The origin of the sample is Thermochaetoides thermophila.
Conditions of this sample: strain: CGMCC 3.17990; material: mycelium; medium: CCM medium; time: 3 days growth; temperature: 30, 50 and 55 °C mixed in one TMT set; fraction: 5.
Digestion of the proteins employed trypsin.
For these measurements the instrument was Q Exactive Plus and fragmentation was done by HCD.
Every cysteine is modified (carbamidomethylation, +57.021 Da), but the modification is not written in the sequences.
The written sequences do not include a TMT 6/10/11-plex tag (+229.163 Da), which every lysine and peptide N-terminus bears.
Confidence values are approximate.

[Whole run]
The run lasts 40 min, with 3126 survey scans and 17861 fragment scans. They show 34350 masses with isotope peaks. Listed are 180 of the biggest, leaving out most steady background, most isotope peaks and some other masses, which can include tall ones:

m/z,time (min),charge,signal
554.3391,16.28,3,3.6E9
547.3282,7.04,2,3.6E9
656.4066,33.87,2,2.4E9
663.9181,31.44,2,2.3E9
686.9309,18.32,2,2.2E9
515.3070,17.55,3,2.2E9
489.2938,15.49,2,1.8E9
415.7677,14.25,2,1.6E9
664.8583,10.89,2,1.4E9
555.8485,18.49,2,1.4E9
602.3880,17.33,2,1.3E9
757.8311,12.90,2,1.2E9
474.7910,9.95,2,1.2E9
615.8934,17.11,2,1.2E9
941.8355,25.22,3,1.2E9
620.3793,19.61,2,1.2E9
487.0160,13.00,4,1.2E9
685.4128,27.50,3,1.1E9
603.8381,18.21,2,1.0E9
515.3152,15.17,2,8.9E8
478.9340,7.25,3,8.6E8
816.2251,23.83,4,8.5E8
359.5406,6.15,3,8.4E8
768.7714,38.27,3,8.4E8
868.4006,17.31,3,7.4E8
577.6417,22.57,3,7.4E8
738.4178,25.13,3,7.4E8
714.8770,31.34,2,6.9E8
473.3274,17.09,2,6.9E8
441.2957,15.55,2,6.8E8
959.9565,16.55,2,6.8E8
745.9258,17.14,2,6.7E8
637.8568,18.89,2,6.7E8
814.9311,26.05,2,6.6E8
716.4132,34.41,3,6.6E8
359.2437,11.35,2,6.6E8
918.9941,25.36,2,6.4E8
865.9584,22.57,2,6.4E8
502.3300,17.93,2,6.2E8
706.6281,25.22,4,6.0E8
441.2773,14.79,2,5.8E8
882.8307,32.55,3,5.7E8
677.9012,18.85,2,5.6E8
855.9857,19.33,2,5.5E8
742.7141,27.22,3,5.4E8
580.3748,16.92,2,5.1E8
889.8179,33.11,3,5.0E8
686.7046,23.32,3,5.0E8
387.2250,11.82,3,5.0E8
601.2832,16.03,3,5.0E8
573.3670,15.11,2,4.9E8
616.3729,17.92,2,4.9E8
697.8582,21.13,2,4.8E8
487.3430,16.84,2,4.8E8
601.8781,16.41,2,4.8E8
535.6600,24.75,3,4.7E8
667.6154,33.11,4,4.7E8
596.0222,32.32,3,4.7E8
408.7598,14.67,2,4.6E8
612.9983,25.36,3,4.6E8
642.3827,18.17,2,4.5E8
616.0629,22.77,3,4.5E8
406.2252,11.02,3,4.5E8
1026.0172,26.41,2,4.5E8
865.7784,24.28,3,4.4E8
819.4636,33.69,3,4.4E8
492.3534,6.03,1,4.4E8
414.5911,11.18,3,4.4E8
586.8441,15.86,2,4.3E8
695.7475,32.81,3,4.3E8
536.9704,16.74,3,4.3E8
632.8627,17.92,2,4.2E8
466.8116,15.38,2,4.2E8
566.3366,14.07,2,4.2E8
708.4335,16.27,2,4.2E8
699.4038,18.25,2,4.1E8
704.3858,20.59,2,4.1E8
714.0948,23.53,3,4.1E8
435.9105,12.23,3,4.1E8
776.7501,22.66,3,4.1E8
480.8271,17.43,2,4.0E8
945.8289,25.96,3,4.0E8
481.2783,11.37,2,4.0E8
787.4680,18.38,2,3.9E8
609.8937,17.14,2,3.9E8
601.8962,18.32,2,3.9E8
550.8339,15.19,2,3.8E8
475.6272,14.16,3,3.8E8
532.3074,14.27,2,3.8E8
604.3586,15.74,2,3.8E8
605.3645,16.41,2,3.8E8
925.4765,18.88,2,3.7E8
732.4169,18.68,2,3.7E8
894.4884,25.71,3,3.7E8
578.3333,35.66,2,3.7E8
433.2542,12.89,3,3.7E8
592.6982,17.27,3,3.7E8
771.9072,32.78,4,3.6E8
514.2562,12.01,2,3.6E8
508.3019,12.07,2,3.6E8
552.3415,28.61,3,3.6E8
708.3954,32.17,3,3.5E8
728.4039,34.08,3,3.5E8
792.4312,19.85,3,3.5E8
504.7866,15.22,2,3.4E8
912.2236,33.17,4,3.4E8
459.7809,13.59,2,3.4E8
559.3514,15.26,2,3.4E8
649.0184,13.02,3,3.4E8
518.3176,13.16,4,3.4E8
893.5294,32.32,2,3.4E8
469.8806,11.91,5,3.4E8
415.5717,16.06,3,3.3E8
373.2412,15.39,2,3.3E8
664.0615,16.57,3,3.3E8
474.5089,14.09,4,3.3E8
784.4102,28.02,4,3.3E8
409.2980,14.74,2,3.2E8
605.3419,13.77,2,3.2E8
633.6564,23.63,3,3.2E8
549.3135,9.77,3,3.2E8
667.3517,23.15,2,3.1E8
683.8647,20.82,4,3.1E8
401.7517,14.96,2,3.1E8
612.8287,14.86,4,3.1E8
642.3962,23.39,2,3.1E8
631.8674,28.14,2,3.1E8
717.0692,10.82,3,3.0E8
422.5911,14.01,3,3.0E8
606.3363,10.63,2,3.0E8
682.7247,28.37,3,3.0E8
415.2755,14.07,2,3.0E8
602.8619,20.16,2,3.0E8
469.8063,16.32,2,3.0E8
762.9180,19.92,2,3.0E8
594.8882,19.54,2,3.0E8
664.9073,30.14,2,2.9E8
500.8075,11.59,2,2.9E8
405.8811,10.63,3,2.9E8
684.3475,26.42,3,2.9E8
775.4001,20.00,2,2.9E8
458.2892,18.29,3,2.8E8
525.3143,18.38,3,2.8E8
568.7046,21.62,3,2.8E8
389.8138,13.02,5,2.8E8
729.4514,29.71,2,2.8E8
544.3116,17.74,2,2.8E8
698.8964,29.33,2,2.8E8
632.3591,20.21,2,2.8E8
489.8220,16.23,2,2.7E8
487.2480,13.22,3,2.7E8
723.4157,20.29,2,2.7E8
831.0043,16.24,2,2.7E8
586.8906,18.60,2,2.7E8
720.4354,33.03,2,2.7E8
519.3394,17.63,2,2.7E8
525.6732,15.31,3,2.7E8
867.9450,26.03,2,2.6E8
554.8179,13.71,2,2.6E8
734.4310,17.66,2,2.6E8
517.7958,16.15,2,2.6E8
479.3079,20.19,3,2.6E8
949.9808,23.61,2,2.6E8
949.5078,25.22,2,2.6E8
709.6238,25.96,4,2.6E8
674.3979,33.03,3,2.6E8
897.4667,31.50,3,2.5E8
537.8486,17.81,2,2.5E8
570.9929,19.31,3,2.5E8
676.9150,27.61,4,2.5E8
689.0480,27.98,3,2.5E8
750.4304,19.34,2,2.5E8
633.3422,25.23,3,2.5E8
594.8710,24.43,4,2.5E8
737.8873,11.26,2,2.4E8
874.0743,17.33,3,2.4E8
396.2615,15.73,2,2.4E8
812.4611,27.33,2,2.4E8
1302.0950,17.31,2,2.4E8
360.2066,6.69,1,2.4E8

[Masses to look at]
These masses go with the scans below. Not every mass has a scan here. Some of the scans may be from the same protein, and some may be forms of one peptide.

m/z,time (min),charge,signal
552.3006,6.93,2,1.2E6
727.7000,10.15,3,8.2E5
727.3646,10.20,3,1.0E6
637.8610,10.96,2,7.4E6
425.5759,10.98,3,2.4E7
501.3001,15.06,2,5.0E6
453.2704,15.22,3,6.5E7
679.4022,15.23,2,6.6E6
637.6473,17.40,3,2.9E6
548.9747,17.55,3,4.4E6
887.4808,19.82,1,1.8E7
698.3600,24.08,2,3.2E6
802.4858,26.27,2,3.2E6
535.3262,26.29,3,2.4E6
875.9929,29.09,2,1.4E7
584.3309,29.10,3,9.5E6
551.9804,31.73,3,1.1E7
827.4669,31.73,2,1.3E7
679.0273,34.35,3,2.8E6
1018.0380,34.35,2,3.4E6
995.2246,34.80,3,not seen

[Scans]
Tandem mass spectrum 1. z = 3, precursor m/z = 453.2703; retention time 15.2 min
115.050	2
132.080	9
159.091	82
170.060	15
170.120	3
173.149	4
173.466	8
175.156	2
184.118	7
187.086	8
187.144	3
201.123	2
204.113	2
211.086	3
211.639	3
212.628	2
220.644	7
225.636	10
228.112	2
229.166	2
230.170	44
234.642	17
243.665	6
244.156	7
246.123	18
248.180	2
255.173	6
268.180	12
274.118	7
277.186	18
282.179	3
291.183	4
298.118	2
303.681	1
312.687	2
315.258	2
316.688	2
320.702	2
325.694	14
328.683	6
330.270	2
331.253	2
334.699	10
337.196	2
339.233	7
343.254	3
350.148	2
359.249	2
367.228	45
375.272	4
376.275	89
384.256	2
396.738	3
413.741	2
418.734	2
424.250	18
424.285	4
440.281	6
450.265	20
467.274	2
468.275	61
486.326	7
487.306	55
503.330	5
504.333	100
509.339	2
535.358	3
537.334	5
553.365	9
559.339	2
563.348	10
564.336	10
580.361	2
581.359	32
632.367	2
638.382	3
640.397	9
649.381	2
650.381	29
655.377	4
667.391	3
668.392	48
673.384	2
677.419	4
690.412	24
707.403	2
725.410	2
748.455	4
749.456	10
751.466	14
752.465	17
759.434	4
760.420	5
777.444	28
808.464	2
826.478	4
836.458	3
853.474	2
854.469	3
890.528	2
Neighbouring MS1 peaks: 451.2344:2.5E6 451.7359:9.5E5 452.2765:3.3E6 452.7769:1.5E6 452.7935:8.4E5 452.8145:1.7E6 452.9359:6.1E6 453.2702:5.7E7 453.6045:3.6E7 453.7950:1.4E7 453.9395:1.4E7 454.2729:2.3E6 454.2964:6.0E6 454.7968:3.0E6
What each peak is: y2 at 504.333; y1 at 376.275; immonium W at 159.091; b2 at 468.275; y2-NH3 at 487.306; b4 at 668.392; b1 at 367.228; cleaved tag at 230.170; b3 at 581.359; b4-H2O at 650.381; y4 at 777.444; y3 at 690.412; b2-H2O at 450.265; internal SW-CO at 246.123; b2^2+ at 234.642; b4-H2O^2+ at 325.694; b4^2+ at 334.699; b2-H2O^2+ at 225.636; b3-H2O at 563.348; a4 at 640.397; a3 at 553.365; y2-H2O at 486.326; internal SW at 274.118; a1 at 339.233; b1^2+ at 184.118; y2-NH3^2+ at 244.156; a2 at 440.281; y4-NH3 at 760.420; a5 at 826.478; b3^2+ at 291.183; y4-H2O at 759.434; b3-H2O^2+ at 282.179; b5-H2O at 836.458; b5 at 854.469; y1-NH3 at 359.249; y3-NH3 at 673.384; y3-NH3^2+ at 337.196; y5 at 890.528; b5-H2O^2+ at 418.734; internal LS at 201.123
Best candidate: HTLSWQK
Probability: 99%
Competing matches: none found
From: Succinate dehydrogenase [ubiquinone] flavoprotein subunit, mitochondrial (CTHT_0057970, G0SCP6, Chaetomium thermophilum)

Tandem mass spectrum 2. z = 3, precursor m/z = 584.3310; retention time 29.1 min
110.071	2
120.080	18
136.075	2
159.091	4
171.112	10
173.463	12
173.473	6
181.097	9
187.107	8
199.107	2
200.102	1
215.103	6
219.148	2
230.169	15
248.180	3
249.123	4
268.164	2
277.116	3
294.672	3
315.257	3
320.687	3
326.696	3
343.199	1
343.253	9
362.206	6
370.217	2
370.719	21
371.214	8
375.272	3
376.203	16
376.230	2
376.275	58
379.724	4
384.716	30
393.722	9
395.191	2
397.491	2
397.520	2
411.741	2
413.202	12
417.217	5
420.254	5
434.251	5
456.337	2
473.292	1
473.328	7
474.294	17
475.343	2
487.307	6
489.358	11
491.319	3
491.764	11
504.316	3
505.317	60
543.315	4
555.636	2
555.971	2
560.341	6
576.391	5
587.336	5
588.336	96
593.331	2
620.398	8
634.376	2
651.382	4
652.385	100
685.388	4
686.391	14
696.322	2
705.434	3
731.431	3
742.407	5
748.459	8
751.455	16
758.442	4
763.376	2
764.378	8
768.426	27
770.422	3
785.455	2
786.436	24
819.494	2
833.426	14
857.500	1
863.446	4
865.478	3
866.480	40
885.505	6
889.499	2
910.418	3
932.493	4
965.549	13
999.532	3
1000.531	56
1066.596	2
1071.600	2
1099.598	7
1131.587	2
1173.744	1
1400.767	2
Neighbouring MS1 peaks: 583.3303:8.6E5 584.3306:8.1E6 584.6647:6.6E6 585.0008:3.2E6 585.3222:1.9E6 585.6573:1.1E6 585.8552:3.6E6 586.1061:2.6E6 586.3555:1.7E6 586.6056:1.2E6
What each peak is: y3 at 652.385; b3 at 588.336; y2 at 505.317; y1 at 376.275; b7 at 1000.531; y5 at 866.480; b5-H2O at 768.426; b5 at 786.436; immonium F at 120.080; b2 at 474.294; y4 at 751.455; cleaved tag at 230.169; y6 at 965.549; internal PTVD at 413.202; internal PT-CO at 171.112; internal PT-H2O at 181.097; b1 at 343.253; internal VD-CO at 187.107; b8 at 1099.598; b6 at 885.505; y2-H2O at 487.307; internal VD at 215.103; a3 at 560.341; internal FE-CO at 249.123; a5 at 758.442; b4 at 685.388; y3^2+ at 326.696; a1 at 315.257; internal FE at 277.116; internal PT at 199.107; y3-H2O at 634.376; a8 at 1071.600; y4^2+ at 376.230; y7 at 1066.596
Best candidate: IMNPTVDVFEK
Probability: 99%
Competing matches: none found
From: O-acetylhomoserine aminocarboxypropyltransferase (CTHT_0008580, G0S034, Chaetomium thermophilum)
Another precursor seems to contribute: ASFNDVWETVK, charge 3, m/z 585.32; its peaks: y2 at 475.343; y3 at 576.391; y4 at 705.434; b5 at 764.378; b6 at 863.446

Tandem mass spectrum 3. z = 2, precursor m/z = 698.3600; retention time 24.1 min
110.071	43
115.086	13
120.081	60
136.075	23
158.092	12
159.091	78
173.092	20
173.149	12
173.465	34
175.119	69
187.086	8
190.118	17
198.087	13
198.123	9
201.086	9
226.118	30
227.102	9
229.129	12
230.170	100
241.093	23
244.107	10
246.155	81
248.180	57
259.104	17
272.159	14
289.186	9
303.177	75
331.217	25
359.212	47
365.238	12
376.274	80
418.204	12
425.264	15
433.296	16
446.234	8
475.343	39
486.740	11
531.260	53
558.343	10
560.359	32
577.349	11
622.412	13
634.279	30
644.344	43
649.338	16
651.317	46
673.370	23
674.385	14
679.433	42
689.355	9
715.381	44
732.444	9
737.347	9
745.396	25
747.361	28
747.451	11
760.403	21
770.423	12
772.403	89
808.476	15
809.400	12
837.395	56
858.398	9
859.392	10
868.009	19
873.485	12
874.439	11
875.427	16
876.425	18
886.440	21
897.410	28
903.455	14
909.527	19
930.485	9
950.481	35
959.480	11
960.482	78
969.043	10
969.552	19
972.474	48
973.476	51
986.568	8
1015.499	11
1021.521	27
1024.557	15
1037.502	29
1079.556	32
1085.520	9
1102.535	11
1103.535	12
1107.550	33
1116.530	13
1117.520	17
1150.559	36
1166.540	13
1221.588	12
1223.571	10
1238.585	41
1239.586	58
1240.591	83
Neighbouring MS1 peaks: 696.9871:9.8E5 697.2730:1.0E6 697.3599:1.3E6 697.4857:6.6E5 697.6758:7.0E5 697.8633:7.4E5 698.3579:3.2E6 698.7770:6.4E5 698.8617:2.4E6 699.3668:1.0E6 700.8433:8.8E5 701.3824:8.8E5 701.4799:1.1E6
What each peak is: cleaved tag at 230.170; y2 at 246.155; immonium W at 159.091; y1 at 175.119; b4 at 837.395; b1 at 359.212; b3 at 651.317; b7 at 1150.559; b5 at 950.481; y8 at 1037.502; b6 at 1021.521; a1 at 331.217; y6 at 745.396; immonium Y at 136.075; y1-NH3 at 158.092; a4 at 809.400; b8 at 1221.588; y2-NH3 at 229.129; y7 at 874.439; precursor-H2O^2+ at 689.355; y4 at 446.234
Best candidate: EYEWIAEAR
Probability: 99%
Competing matches: none found
From: Structural maintenance of chromosomes protein (CTHT_0033000, G0S5H7, Chaetomium thermophilum)

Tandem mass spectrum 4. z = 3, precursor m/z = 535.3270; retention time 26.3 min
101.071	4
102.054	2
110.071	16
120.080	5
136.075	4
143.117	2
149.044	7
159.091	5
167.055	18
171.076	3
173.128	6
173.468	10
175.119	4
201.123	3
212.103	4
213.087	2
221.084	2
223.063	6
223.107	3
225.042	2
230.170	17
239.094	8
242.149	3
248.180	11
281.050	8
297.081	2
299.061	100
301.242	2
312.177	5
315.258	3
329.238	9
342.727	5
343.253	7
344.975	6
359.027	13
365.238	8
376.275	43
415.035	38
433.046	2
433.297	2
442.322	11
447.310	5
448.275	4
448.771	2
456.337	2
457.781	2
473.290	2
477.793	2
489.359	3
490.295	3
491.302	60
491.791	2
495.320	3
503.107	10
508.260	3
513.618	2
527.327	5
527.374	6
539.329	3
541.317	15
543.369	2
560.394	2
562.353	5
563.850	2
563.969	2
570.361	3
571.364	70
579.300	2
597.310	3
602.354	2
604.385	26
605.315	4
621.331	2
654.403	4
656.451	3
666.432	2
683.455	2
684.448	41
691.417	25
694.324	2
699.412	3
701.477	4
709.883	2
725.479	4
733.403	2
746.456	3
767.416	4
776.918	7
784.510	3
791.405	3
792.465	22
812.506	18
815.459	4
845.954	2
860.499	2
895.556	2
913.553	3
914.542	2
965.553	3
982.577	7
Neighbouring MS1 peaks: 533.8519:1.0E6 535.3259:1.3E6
What each peak is: b3 at 571.364; y2 at 491.302; y1 at 376.275; b4 at 684.448; y3 at 604.385; y4 at 691.417; y5 at 792.465; b5 at 812.506; cleaved tag at 230.170; b2 at 442.322; b1 at 343.253; b7-H2O at 982.577; internal SL-CO at 173.128; immonium Q at 101.071; internal SL at 201.123; a4 at 656.451; b6 at 913.553; a5 at 784.510; internal LQ at 242.149; a1 at 315.258; a3 at 543.369; immonium E at 102.054; y2-H2O at 473.290; b4-H2O at 666.432
Best candidate: LVELQTSLDK
Probability: 99%
Competing matches: none found
From: Structural maintenance of chromosomes protein (CTHT_0033000, G0S5H7, Chaetomium thermophilum)

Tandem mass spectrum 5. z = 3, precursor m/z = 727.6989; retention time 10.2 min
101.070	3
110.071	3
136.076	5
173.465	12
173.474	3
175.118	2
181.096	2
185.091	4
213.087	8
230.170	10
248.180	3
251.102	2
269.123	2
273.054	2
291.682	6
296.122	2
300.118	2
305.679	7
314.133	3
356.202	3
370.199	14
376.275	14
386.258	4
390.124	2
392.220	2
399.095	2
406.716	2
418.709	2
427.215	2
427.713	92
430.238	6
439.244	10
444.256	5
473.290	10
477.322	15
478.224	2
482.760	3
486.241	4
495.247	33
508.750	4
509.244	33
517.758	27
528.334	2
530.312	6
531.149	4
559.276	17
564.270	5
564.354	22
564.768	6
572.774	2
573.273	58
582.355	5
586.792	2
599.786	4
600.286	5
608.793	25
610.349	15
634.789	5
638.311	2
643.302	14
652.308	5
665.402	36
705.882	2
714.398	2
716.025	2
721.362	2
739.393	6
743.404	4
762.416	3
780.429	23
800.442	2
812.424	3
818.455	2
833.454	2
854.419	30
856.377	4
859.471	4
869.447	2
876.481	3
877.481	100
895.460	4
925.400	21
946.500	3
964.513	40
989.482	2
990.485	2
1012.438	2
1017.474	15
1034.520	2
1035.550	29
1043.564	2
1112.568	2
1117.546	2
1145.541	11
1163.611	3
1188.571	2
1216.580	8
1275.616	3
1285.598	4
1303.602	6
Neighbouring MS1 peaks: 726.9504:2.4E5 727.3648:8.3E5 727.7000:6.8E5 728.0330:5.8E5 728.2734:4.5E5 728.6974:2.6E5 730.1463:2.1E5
What each peak is: y6 at 877.481; b6^2+ at 427.713; b8^2+ at 573.273; y7 at 964.513; y4 at 665.402; b7^2+ at 509.244; b6 at 854.419; y8 at 1035.550; b9^2+ at 608.793; y5 at 780.429; y3 at 564.354; b7 at 1017.474; y2 at 477.322; b4 at 610.349; b5^2+ at 370.199; b10-H2O^2+ at 643.302; y1 at 376.275; b8 at 1145.541; b3 at 473.290; cleaved tag at 230.170; y6^2+ at 439.244; b9 at 1216.580; internal PD at 213.087; b4^2+ at 305.679; b5 at 739.393; b10 at 1303.602; b8-H2O^2+ 13C at 564.768; y6-H2O^2+ at 430.238; b9-H2O^2+ 13C at 600.286; b8-H2O^2+ at 564.270; a4 at 582.355; immonium Y at 136.076; b10^2+ at 652.308; internal SP at 185.091; b2 at 386.258; b10-H2O at 1285.598; y6-H2O at 859.471; b9-H2O^2+ at 599.786; y9 at 1163.611; immonium H at 110.071; a10 at 1275.616; internal PDT at 314.133; y7^2+ at 482.760; y7-H2O at 946.500; y5-H2O at 762.416; immonium Q at 101.070; a7 13C at 990.485; a8 at 1117.546; internal PDT-H2O at 296.122; internal SPD at 300.118; b6-H2O^2+ at 418.709; a7 at 989.482
Best candidate: GVSHEDYQASPDTSTK selected as M+1
Probability: 99%
Competing matches: none found
From: Enhancer of mRNA-decapping protein 3 (CTHT_0026670, G0S6L8, Chaetomium thermophilum)

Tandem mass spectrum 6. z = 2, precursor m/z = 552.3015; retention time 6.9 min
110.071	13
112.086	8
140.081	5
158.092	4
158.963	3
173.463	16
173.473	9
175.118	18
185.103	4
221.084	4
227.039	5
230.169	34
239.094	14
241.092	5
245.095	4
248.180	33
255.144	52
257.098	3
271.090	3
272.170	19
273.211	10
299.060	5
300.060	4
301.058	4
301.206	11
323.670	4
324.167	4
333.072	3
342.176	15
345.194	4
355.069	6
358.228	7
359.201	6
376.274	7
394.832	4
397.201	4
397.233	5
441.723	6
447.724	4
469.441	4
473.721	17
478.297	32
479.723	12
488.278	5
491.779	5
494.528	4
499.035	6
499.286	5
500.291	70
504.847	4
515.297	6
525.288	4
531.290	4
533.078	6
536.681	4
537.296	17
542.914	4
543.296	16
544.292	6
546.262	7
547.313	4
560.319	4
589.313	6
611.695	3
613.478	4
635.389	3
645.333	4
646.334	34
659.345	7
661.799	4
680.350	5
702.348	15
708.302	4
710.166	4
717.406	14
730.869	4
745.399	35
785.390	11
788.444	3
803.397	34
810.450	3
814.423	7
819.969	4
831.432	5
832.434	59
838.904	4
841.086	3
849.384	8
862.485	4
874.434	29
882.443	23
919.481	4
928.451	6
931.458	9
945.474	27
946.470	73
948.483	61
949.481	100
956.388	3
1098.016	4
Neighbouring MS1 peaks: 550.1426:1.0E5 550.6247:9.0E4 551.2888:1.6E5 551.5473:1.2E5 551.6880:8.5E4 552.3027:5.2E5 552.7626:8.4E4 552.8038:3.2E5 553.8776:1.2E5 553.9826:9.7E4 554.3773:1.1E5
What each peak is: b8 at 832.434; y2-NH3 at 255.144; b7 at 745.399; cleaved tag at 230.169; y9 at 803.397; b6 at 646.334; y2 at 272.170; y1 at 175.118; precursor-H2O^2+ at 543.296; y3-NH3 at 342.176; a7 at 717.406; y9-H2O at 785.390; b1 at 301.206; a1 at 273.211; immonium R-NH3 at 112.086; b2 at 358.228; b8-H2O at 814.423; y7 at 659.345; y5 at 515.297; b5 at 589.313; y3 at 359.201; y1-NH3 at 158.092
Best candidate: AGSGSGVSPR
Probability: 99%
Competing matches: none found
From: Nudix hydrolase domain-containing protein (CTHT_0071040, G0SFJ3, Chaetomium thermophilum)

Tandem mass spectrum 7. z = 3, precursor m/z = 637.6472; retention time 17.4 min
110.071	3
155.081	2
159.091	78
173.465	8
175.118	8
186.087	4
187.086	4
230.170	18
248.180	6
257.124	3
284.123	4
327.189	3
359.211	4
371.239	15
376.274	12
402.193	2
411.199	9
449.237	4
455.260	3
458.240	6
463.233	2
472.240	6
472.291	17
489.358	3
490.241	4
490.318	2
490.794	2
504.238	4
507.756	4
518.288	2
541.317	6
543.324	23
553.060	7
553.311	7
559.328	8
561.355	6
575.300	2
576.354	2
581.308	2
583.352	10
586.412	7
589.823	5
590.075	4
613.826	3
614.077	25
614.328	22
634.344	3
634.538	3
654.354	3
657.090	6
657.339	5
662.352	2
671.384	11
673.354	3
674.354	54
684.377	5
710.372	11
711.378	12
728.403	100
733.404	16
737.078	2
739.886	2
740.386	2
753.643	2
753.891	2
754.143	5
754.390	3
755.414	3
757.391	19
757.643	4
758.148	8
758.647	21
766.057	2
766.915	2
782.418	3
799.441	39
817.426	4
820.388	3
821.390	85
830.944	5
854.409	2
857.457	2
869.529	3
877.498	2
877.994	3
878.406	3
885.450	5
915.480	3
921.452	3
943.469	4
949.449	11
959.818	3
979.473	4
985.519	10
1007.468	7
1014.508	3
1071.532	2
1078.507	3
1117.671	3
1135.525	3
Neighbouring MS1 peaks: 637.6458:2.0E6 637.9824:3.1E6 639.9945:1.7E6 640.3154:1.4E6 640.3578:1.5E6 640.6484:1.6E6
What each peak is: none
Best candidate: no reliable match

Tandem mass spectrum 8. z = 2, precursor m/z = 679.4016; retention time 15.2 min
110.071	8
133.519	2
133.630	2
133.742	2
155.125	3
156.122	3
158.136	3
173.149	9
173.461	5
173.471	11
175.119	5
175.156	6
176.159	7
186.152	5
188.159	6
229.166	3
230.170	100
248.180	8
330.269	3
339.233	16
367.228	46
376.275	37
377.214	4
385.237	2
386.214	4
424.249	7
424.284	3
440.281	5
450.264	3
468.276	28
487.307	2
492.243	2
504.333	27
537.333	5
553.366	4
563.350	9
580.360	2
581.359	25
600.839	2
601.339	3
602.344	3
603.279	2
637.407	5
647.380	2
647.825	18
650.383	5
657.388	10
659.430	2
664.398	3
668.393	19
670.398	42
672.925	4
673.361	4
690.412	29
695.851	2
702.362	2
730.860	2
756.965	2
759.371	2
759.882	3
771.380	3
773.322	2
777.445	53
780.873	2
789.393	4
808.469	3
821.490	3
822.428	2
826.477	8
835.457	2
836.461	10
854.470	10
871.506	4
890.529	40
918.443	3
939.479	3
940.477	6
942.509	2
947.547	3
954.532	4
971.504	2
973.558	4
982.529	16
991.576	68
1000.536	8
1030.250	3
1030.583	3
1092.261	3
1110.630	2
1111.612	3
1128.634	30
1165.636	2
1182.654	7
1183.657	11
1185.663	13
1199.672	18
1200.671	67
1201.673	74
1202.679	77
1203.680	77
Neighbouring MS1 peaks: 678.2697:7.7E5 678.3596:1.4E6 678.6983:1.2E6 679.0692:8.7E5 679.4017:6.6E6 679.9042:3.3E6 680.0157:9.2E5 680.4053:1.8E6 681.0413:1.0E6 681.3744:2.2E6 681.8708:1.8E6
Same neutral mass as scan 1, at another charge and at about the same time. The peaks in common include scan 1's b3, b4, b5, y1, y2, y3, y4 and y5.
What each peak is: cleaved tag at 230.170; y6 at 991.576; y4 at 777.445; b1 at 367.228; precursor-H2O^2+ at 670.398; y5 at 890.529; y1 at 376.275; y3 at 690.412; b2 at 468.276; y2 at 504.333; b3 at 581.359; b4 at 668.393; b6 at 982.529; a1 at 339.233; b5 at 854.470; b5-H2O at 836.461; b3-H2O at 563.350; immonium H at 110.071; a5 at 826.477; b4-H2O at 650.383; a2 at 440.281; y6-H2O at 973.558; a3 at 553.366; a6 at 954.532; b2-H2O at 450.264; y2-NH3 at 487.307
Best candidate: HTLSWQK
Probability: 99%
Competing matches: none found
From: Succinate dehydrogenase [ubiquinone] flavoprotein subunit, mitochondrial (CTHT_0057970, G0SCP6, Chaetomium thermophilum)

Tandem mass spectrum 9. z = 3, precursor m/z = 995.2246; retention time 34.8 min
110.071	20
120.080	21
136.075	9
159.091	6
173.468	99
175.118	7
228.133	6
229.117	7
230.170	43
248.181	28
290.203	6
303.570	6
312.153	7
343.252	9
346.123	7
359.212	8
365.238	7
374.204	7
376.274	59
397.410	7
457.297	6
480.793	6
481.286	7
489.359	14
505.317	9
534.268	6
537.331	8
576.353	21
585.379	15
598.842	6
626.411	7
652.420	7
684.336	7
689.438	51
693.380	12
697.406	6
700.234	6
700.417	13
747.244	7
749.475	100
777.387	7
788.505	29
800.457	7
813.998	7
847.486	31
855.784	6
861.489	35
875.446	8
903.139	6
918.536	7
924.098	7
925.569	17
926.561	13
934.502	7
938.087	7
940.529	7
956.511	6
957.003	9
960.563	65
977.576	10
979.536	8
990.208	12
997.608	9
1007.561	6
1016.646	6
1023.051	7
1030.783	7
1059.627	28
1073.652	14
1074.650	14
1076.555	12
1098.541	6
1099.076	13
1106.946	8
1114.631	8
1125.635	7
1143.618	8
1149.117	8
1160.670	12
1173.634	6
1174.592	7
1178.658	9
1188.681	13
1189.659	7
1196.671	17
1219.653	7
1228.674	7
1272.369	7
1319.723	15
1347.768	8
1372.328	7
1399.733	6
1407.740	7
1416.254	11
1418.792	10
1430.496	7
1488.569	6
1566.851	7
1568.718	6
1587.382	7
What each peak is: b7 at 960.563; y1 at 376.274; y4 at 689.438; cleaved tag at 230.170; b6 at 847.486; y5 at 788.505; y3 at 576.353; immonium F at 120.080; immonium H at 110.071; y9 at 1196.671; y6 at 925.569; b8 13C at 1074.650; b8 at 1073.652; b5 at 700.417; b1 at 343.252; y9-H2O at 1178.658; y2 at 505.317; y8 at 1125.635; y12 at 1566.851; y9^2+ at 598.842
Best candidate: LVGNSFILNMVEQLAEAHVLAEK
Probability: 99%
Competing matches: none found
From: 6-phosphogluconate dehydrogenase NADP-binding domain-containing protein (CTHT_0032980, G0S5H5, Chaetomium thermophilum)

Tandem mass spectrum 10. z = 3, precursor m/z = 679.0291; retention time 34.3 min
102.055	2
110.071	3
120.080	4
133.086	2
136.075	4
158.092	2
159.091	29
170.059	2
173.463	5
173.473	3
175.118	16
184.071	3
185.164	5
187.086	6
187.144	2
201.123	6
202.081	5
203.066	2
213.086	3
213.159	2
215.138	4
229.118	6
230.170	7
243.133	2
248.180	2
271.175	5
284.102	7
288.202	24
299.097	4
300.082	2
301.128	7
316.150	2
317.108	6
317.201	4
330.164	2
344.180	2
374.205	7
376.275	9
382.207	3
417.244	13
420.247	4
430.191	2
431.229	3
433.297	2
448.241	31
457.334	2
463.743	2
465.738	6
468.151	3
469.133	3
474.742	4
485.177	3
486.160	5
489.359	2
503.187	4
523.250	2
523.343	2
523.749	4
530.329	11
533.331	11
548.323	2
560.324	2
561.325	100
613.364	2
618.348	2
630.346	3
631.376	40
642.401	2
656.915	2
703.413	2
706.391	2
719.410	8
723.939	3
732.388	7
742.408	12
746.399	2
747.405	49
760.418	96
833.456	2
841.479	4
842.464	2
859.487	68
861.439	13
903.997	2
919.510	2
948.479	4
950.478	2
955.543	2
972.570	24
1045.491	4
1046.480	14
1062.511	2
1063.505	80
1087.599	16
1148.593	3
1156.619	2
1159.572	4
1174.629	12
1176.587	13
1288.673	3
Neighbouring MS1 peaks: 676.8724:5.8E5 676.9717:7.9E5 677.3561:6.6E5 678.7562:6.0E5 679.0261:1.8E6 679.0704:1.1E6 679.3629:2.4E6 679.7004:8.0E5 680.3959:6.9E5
What each peak is: b3 at 561.325; y6 at 760.418; b7 at 1063.505; y7 at 859.487; b4 at 747.405; y5 at 631.376; b2 at 448.241; immonium W at 159.091; y2 at 288.202; y8 at 972.570; y1 at 175.118; y9 at 1087.599; b7-NH3 at 1046.480; b8 at 1176.587; y3 at 417.244; b5 at 861.439; y10 at 1174.629; y6-H2O at 742.408; y4 at 530.329; a3 at 533.331; a4 at 719.410; cleaved tag at 230.170; internal WN at 301.128; internal DL-CO at 201.123; internal DL at 229.118; internal NSD at 317.108; internal LV-CO at 185.164; internal NS at 202.081; y2-NH3 at 271.175; internal NSD-H2O at 299.097; b6 at 948.479; a2 at 420.247; internal WNSD at 503.187; b8-NH3 at 1159.572; y7-H2O at 841.479; b1 at 317.201; internal TL at 215.138; b7-H2O at 1045.491; internal NS-H2O at 184.071; y11 at 1288.673; a8 at 1148.593; y7-NH3 at 842.464; internal LE at 243.133; y5-H2O at 613.364; internal ETL at 344.180; internal SDL at 316.150; y1-NH3 at 158.092; internal NSDL at 430.191; internal LV at 213.159; immonium E at 102.055; internal SD at 203.066; y8-NH3 at 955.543; internal VET at 330.164; internal TL-CO at 187.144; a5 at 833.456; y10-H2O at 1156.619
Best candidate: SMIWNSDLVETLELR
Probability: 99%
Competing matches: none found
From: Succinate dehydrogenase [ubiquinone] flavoprotein subunit, mitochondrial (CTHT_0057970, G0SCP6, Chaetomium thermophilum)

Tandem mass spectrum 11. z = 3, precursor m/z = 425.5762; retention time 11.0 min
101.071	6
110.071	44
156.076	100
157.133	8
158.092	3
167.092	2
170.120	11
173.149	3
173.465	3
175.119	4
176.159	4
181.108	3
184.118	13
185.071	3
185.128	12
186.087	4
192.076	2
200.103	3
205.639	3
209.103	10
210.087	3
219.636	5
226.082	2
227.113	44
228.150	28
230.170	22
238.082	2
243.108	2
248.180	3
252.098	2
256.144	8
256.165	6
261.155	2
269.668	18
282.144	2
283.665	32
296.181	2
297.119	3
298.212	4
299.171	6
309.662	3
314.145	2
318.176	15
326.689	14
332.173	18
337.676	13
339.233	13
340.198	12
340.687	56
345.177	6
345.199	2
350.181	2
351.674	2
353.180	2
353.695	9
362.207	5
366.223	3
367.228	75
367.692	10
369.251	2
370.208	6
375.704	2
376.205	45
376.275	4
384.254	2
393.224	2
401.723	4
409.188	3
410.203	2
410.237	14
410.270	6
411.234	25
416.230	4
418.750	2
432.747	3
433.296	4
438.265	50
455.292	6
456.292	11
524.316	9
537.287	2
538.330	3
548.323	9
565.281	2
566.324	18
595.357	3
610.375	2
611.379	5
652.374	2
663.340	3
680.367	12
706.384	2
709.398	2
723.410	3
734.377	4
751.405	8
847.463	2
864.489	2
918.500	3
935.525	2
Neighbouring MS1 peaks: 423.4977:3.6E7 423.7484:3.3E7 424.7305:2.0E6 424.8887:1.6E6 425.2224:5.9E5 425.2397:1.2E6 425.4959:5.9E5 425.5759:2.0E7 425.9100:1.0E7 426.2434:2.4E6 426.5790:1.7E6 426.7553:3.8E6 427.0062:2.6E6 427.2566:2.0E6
What each peak is: y1 at 156.076; b1 at 367.228; b4^2+ at 340.687; b2 at 438.265; b5^2+ at 376.205; y2 at 227.113; immonium H at 110.071; b3^2+ at 283.665; y4 at 411.234; cleaved tag at 230.170; b3 at 566.324; b4-NH3^2+ at 332.173; a1 at 339.233; b1^2+ at 184.118; y3 at 340.198; internal AL at 185.128; b4 at 680.367; b5-NH3^2+ at 367.692; y2-H2O at 209.103; y5 at 524.316; b5 at 751.405; internal AL-CO at 157.133; internal ALA at 256.165; a2 at 410.270; internal NAL at 299.171; immonium Q at 101.071; internal NALA at 370.208; b2^2+ at 219.636; internal LAL at 298.212; b5-NH3 at 734.377; internal NA at 186.087; b4-NH3 at 663.340; internal NA-CO at 158.092; b6^2+ at 432.747; y6 at 595.357; a5 at 723.410; b7-NH3 at 918.500; a3 at 538.330; internal AQ at 200.103; b7 at 935.525; internal ALAL at 369.251; b6 at 864.489; internal AQN at 314.145; y7 at 709.398; internal QN at 243.108; a4 at 652.374; b6-NH3 at 847.463; y4-H2O at 393.224
Best candidate: HAQNALALAH
Probability: 99%
Competing matches: none found
From: O-acetylhomoserine aminocarboxypropyltransferase (CTHT_0008580, G0S034, Chaetomium thermophilum)

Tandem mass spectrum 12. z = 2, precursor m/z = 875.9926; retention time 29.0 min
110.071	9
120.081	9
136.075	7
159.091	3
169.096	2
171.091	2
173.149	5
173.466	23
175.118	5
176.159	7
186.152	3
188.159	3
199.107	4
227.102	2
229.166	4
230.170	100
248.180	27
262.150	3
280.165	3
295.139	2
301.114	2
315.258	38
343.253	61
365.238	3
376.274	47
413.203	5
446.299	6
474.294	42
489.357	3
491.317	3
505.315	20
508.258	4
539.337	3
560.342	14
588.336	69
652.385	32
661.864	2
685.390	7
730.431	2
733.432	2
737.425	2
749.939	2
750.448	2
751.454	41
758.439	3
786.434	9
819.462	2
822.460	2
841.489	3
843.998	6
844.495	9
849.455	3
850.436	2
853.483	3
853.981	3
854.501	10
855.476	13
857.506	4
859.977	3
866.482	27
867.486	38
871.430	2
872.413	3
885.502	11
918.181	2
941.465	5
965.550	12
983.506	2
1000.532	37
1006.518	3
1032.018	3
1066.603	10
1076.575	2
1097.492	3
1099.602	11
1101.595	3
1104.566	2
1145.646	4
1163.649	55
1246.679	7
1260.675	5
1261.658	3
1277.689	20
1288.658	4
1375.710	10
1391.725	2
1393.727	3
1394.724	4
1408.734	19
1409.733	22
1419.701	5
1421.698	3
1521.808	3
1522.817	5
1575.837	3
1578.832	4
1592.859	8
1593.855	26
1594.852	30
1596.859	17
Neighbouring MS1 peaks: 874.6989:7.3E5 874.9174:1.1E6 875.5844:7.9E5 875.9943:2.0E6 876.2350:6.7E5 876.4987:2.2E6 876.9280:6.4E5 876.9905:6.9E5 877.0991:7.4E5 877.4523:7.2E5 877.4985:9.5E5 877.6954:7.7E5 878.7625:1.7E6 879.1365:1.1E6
The same neutral mass as scan 2, in a different charge state and at about the same time. The peaks in common include that scan's b8, y1, y2, y3, y4, y5, y6 and y7.
What each peak is: cleaved tag at 230.170; b3 at 588.336; b1 at 343.253; y8 at 1163.649; y1 at 376.274; b2 at 474.294; y4 at 751.454; a1 at 315.258; precursor-NH3^2+ at 867.486; b7 at 1000.532; y3 at 652.385; y5 at 866.482; y10 13C at 1409.733; y9 at 1277.689; y2 at 505.315; y10 at 1408.734; a3 at 560.342; y6 at 965.550; b8 at 1099.602; b6 at 885.502; y7 at 1066.603; b10 at 1375.710; immonium F at 120.081; b5 at 786.434; b9 at 1246.679; b4 at 685.390; a2 at 446.299; internal PTVD at 413.203; y9-NH3 at 1260.675; a6 at 857.506; y8-H2O at 1145.646; internal PT at 199.107; a5 at 758.439; y5-NH3 at 849.455; b7-NH3 at 983.506
Best candidate: IMNPTVDVFEK
Probability: 99%
Competing matches: none found
From: O-acetylhomoserine aminocarboxypropyltransferase (CTHT_0008580, G0S034, Chaetomium thermophilum)

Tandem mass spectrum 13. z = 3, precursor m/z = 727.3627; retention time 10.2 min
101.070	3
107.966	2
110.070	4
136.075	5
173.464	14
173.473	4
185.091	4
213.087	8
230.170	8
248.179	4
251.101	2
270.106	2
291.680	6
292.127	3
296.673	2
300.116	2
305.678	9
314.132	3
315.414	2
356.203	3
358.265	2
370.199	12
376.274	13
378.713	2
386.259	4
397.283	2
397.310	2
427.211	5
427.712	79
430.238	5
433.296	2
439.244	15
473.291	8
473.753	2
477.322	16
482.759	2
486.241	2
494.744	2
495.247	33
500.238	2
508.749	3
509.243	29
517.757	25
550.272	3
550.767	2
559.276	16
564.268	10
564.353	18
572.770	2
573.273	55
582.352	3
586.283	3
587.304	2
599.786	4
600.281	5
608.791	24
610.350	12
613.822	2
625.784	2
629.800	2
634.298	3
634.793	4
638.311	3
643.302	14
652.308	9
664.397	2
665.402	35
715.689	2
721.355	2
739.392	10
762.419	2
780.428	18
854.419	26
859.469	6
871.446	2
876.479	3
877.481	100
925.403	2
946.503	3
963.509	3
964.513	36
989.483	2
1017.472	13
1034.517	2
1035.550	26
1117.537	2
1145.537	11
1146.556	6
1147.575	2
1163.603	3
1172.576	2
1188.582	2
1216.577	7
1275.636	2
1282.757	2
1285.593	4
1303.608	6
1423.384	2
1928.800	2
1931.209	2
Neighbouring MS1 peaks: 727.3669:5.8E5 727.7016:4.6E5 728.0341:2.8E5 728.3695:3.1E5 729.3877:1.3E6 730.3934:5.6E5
What each peak is: y6 at 877.481; b6^2+ at 427.712; b8^2+ at 573.273; y7 at 964.513; y4 at 665.402; b7^2+ at 509.243; y8 at 1035.550; b6 at 854.419; b9^2+ at 608.791; y5 at 780.428; y3 at 564.353; y2 at 477.322; y6^2+ at 439.244; b10-H2O^2+ at 643.302; y1 at 376.274; b7 at 1017.472; b4 at 610.350; b5^2+ at 370.199; b8 at 1145.537; b5 at 739.392; b8-H2O^2+ at 564.268; b4^2+ at 305.678; b10^2+ at 652.308; internal PD at 213.087; cleaved tag at 230.170; b3 at 473.291; b9 at 1216.577; b10 at 1303.608; y6-H2O at 859.469; y6-H2O^2+ at 430.238; b9-NH3^2+ at 600.281; immonium Y at 136.075; b9-H2O^2+ at 599.786; immonium H at 110.070; b10-H2O at 1285.593; b2 at 386.259; internal SP at 185.091; internal PDT at 314.132; a4 at 582.352; y9 at 1163.603; y7-H2O at 946.503; immonium Q at 101.070; internal YQ at 292.127; internal SPD at 300.116; y7^2+ at 482.759; y5-H2O at 762.419; b7-H2O^2+ at 500.238; y11^2+ at 721.355; a7 at 989.483; a8 at 1117.537; y7-H2O^2+ at 473.753; a2 at 358.265; a9 at 1188.582; b4-H2O^2+ at 296.673
Best candidate: GVSHEDYQASPDTSTK
Probability: 99%
Competing matches: none found
From: Enhancer of mRNA-decapping protein 3 (CTHT_0026670, G0S6L8, Chaetomium thermophilum)

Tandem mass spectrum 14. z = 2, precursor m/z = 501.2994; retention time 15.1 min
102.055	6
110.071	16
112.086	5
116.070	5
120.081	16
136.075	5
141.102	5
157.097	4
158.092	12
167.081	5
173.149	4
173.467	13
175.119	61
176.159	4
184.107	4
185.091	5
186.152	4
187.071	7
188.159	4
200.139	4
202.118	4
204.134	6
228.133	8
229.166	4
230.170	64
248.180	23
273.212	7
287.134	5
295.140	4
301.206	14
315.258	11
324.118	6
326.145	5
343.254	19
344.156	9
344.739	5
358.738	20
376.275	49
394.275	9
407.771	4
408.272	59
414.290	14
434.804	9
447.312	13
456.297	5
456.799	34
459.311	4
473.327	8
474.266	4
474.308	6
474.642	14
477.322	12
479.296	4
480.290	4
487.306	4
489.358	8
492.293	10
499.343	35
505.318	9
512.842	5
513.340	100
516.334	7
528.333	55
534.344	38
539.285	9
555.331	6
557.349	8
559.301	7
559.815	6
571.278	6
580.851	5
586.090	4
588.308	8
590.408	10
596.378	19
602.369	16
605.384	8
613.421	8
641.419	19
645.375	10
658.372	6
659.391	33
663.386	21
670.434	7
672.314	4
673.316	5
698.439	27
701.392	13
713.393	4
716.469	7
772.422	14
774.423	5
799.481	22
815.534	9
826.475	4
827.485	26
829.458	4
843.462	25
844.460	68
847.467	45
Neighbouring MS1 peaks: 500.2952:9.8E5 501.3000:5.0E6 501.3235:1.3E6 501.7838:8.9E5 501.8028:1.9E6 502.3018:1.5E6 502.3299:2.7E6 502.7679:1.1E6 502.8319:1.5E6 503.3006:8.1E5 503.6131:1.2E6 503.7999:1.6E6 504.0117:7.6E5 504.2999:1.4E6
What each peak is: cleaved tag at 230.170; y1 at 175.119; b3 at 528.333; b5 at 698.439; b6 at 827.485; a6 at 799.481; b4 at 641.419; b1 at 301.206; b2 at 414.290; y6 at 701.392; y1-NH3 at 158.092; precursor-H2O^2+ at 492.293; y3-NH3 at 344.156; a4 at 613.421; y5 at 588.308; a1 at 273.212; y5-NH3 at 571.278; immonium E at 102.055; y2-NH3 at 287.134; immonium R-NH3 at 112.086; y4 at 474.266
Best candidate: ALNIGER
Probability: 99%
Competing matches: none found
From: Enhancer of mRNA-decapping protein 3 (CTHT_0026670, G0S6L8, Chaetomium thermophilum)

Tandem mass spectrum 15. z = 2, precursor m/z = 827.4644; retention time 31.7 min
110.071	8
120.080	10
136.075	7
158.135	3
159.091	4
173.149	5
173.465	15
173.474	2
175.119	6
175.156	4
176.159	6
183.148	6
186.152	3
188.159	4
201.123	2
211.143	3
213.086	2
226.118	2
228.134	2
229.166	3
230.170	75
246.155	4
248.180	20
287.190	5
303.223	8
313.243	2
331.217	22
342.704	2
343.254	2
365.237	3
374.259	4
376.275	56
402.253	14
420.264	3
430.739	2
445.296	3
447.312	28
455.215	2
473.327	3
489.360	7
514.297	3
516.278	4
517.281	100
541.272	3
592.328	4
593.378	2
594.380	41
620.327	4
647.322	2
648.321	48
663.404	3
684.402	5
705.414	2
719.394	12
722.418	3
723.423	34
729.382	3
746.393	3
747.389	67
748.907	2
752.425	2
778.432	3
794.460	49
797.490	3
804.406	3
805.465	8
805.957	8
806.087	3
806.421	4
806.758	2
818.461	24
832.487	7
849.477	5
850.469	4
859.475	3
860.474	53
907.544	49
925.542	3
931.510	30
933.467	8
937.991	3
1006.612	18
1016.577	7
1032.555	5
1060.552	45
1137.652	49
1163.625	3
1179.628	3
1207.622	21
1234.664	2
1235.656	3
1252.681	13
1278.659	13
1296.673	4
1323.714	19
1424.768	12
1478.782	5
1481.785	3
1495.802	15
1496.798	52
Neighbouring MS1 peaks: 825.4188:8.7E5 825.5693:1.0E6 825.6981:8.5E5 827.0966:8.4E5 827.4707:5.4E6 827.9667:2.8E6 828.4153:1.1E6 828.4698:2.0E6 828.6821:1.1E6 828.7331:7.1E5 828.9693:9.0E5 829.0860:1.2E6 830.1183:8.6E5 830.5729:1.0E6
What each peak is: b3 at 517.281; cleaved tag at 230.170; b5 at 747.389; y1 at 376.275; b6 at 860.474; y8 at 1137.652; y6 at 907.544; y5 at 794.460; b4 at 648.321; b8 at 1060.552; y3 at 594.380; y4 at 723.423; b7 at 931.510; y2 at 447.312; precursor-H2O^2+ at 818.461; b1 at 331.217; b9 at 1207.622; y10 at 1323.714; y7 at 1006.612; b2 at 402.253; y9 at 1252.681; b10 at 1278.659; a5 at 719.394; immonium F at 120.080; a1 at 303.223; a8 at 1032.555; a2 at 374.259; a4 at 620.327; a9 at 1179.628; b5-H2O at 729.382; y9-NH3 at 1235.656; y9-H2O at 1234.664; y4-H2O at 705.414
Best candidate: TADMVLAEFAK
Probability: 99%
Competing matches: none found
From: sterol 22-desaturase (CTHT_0029760, G0S8G1, Chaetomium thermophilum)

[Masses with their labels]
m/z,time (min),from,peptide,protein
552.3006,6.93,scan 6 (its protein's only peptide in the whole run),AGSGSGVSPR,Nudix hydrolase domain-containing protein (G0SFJ3) (rests on one peptide)
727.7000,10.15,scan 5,GVSHEDYQASPDTSTK selected as M+1,Enhancer of mRNA-decapping protein 3 (G0S6L8)
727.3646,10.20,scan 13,GVSHEDYQASPDTSTK,Enhancer of mRNA-decapping protein 3 (G0S6L8)
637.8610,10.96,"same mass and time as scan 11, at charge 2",HAQNALALAH,O-acetylhomoserine aminocarboxypropyltransferase (G0S034)
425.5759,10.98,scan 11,HAQNALALAH,O-acetylhomoserine aminocarboxypropyltransferase (G0S034)
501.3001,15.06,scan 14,ALNIGER,Enhancer of mRNA-decapping protein 3 (G0S6L8)
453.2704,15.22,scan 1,HTLSWQK,"Succinate dehydrogenase [ubiquinone] flavoprotein subunit, mitochondrial (G0SCP6)"
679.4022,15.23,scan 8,HTLSWQK,"Succinate dehydrogenase [ubiquinone] flavoprotein subunit, mitochondrial (G0SCP6)"
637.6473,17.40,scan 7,unknown,-
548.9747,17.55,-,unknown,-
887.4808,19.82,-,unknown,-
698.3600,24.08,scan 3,EYEWIAEAR,Structural maintenance of chromosomes protein (G0S5H7)
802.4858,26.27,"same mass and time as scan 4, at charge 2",LVELQTSLDK,Structural maintenance of chromosomes protein (G0S5H7)
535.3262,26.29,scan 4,LVELQTSLDK,Structural maintenance of chromosomes protein (G0S5H7)
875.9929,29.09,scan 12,IMNPTVDVFEK,O-acetylhomoserine aminocarboxypropyltransferase (G0S034)
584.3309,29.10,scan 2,IMNPTVDVFEK,O-acetylhomoserine aminocarboxypropyltransferase (G0S034)
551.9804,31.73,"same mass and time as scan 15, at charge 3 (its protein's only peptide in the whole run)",TADMVLAEFAK,sterol 22-desaturase (G0S8G1) (rests on one peptide)
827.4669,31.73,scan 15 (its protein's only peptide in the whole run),TADMVLAEFAK,sterol 22-desaturase (G0S8G1) (rests on one peptide)
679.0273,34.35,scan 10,SMIWNSDLVETLELR,"Succinate dehydrogenase [ubiquinone] flavoprotein subunit, mitochondrial (G0SCP6)"
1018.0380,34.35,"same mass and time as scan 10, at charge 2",SMIWNSDLVETLELR,"Succinate dehydrogenase [ubiquinone] flavoprotein subunit, mitochondrial (G0SCP6)"
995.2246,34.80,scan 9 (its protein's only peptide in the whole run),LVGNSFILNMVEQLAEAHVLAEK,6-phosphogluconate dehydrogenase NADP-binding domain-containing protein (G0S5H5) (rests on one peptide)

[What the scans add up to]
- Scans 1, 8 and 10: 2 peptides of Succinate dehydrogenase [ubiquinone] flavoprotein subunit, mitochondrial (CTHT_0057970, G0SCP6, Chaetomium thermophilum). These scans cover residues 557-571 and 610-616 of its 649 residues.
- Scans 2, 11 and 12: 2 peptides of O-acetylhomoserine aminocarboxypropyltransferase (CTHT_0008580, G0S034, Chaetomium thermophilum). These scans cover residues 60-70 and 300-309 of its 439 residues.
- Scans 3 and 4: 2 peptides of Structural maintenance of chromosomes protein (CTHT_0033000, G0S5H7, Chaetomium thermophilum). These scans cover residues 793-802 and 939-947 of its 1179 residues.
- Scans 5, 13 and 14: 2 peptides of Enhancer of mRNA-decapping protein 3 (CTHT_0026670, G0S6L8, Chaetomium thermophilum). These scans cover residues 166-172 and 211-226 of its 797 residues.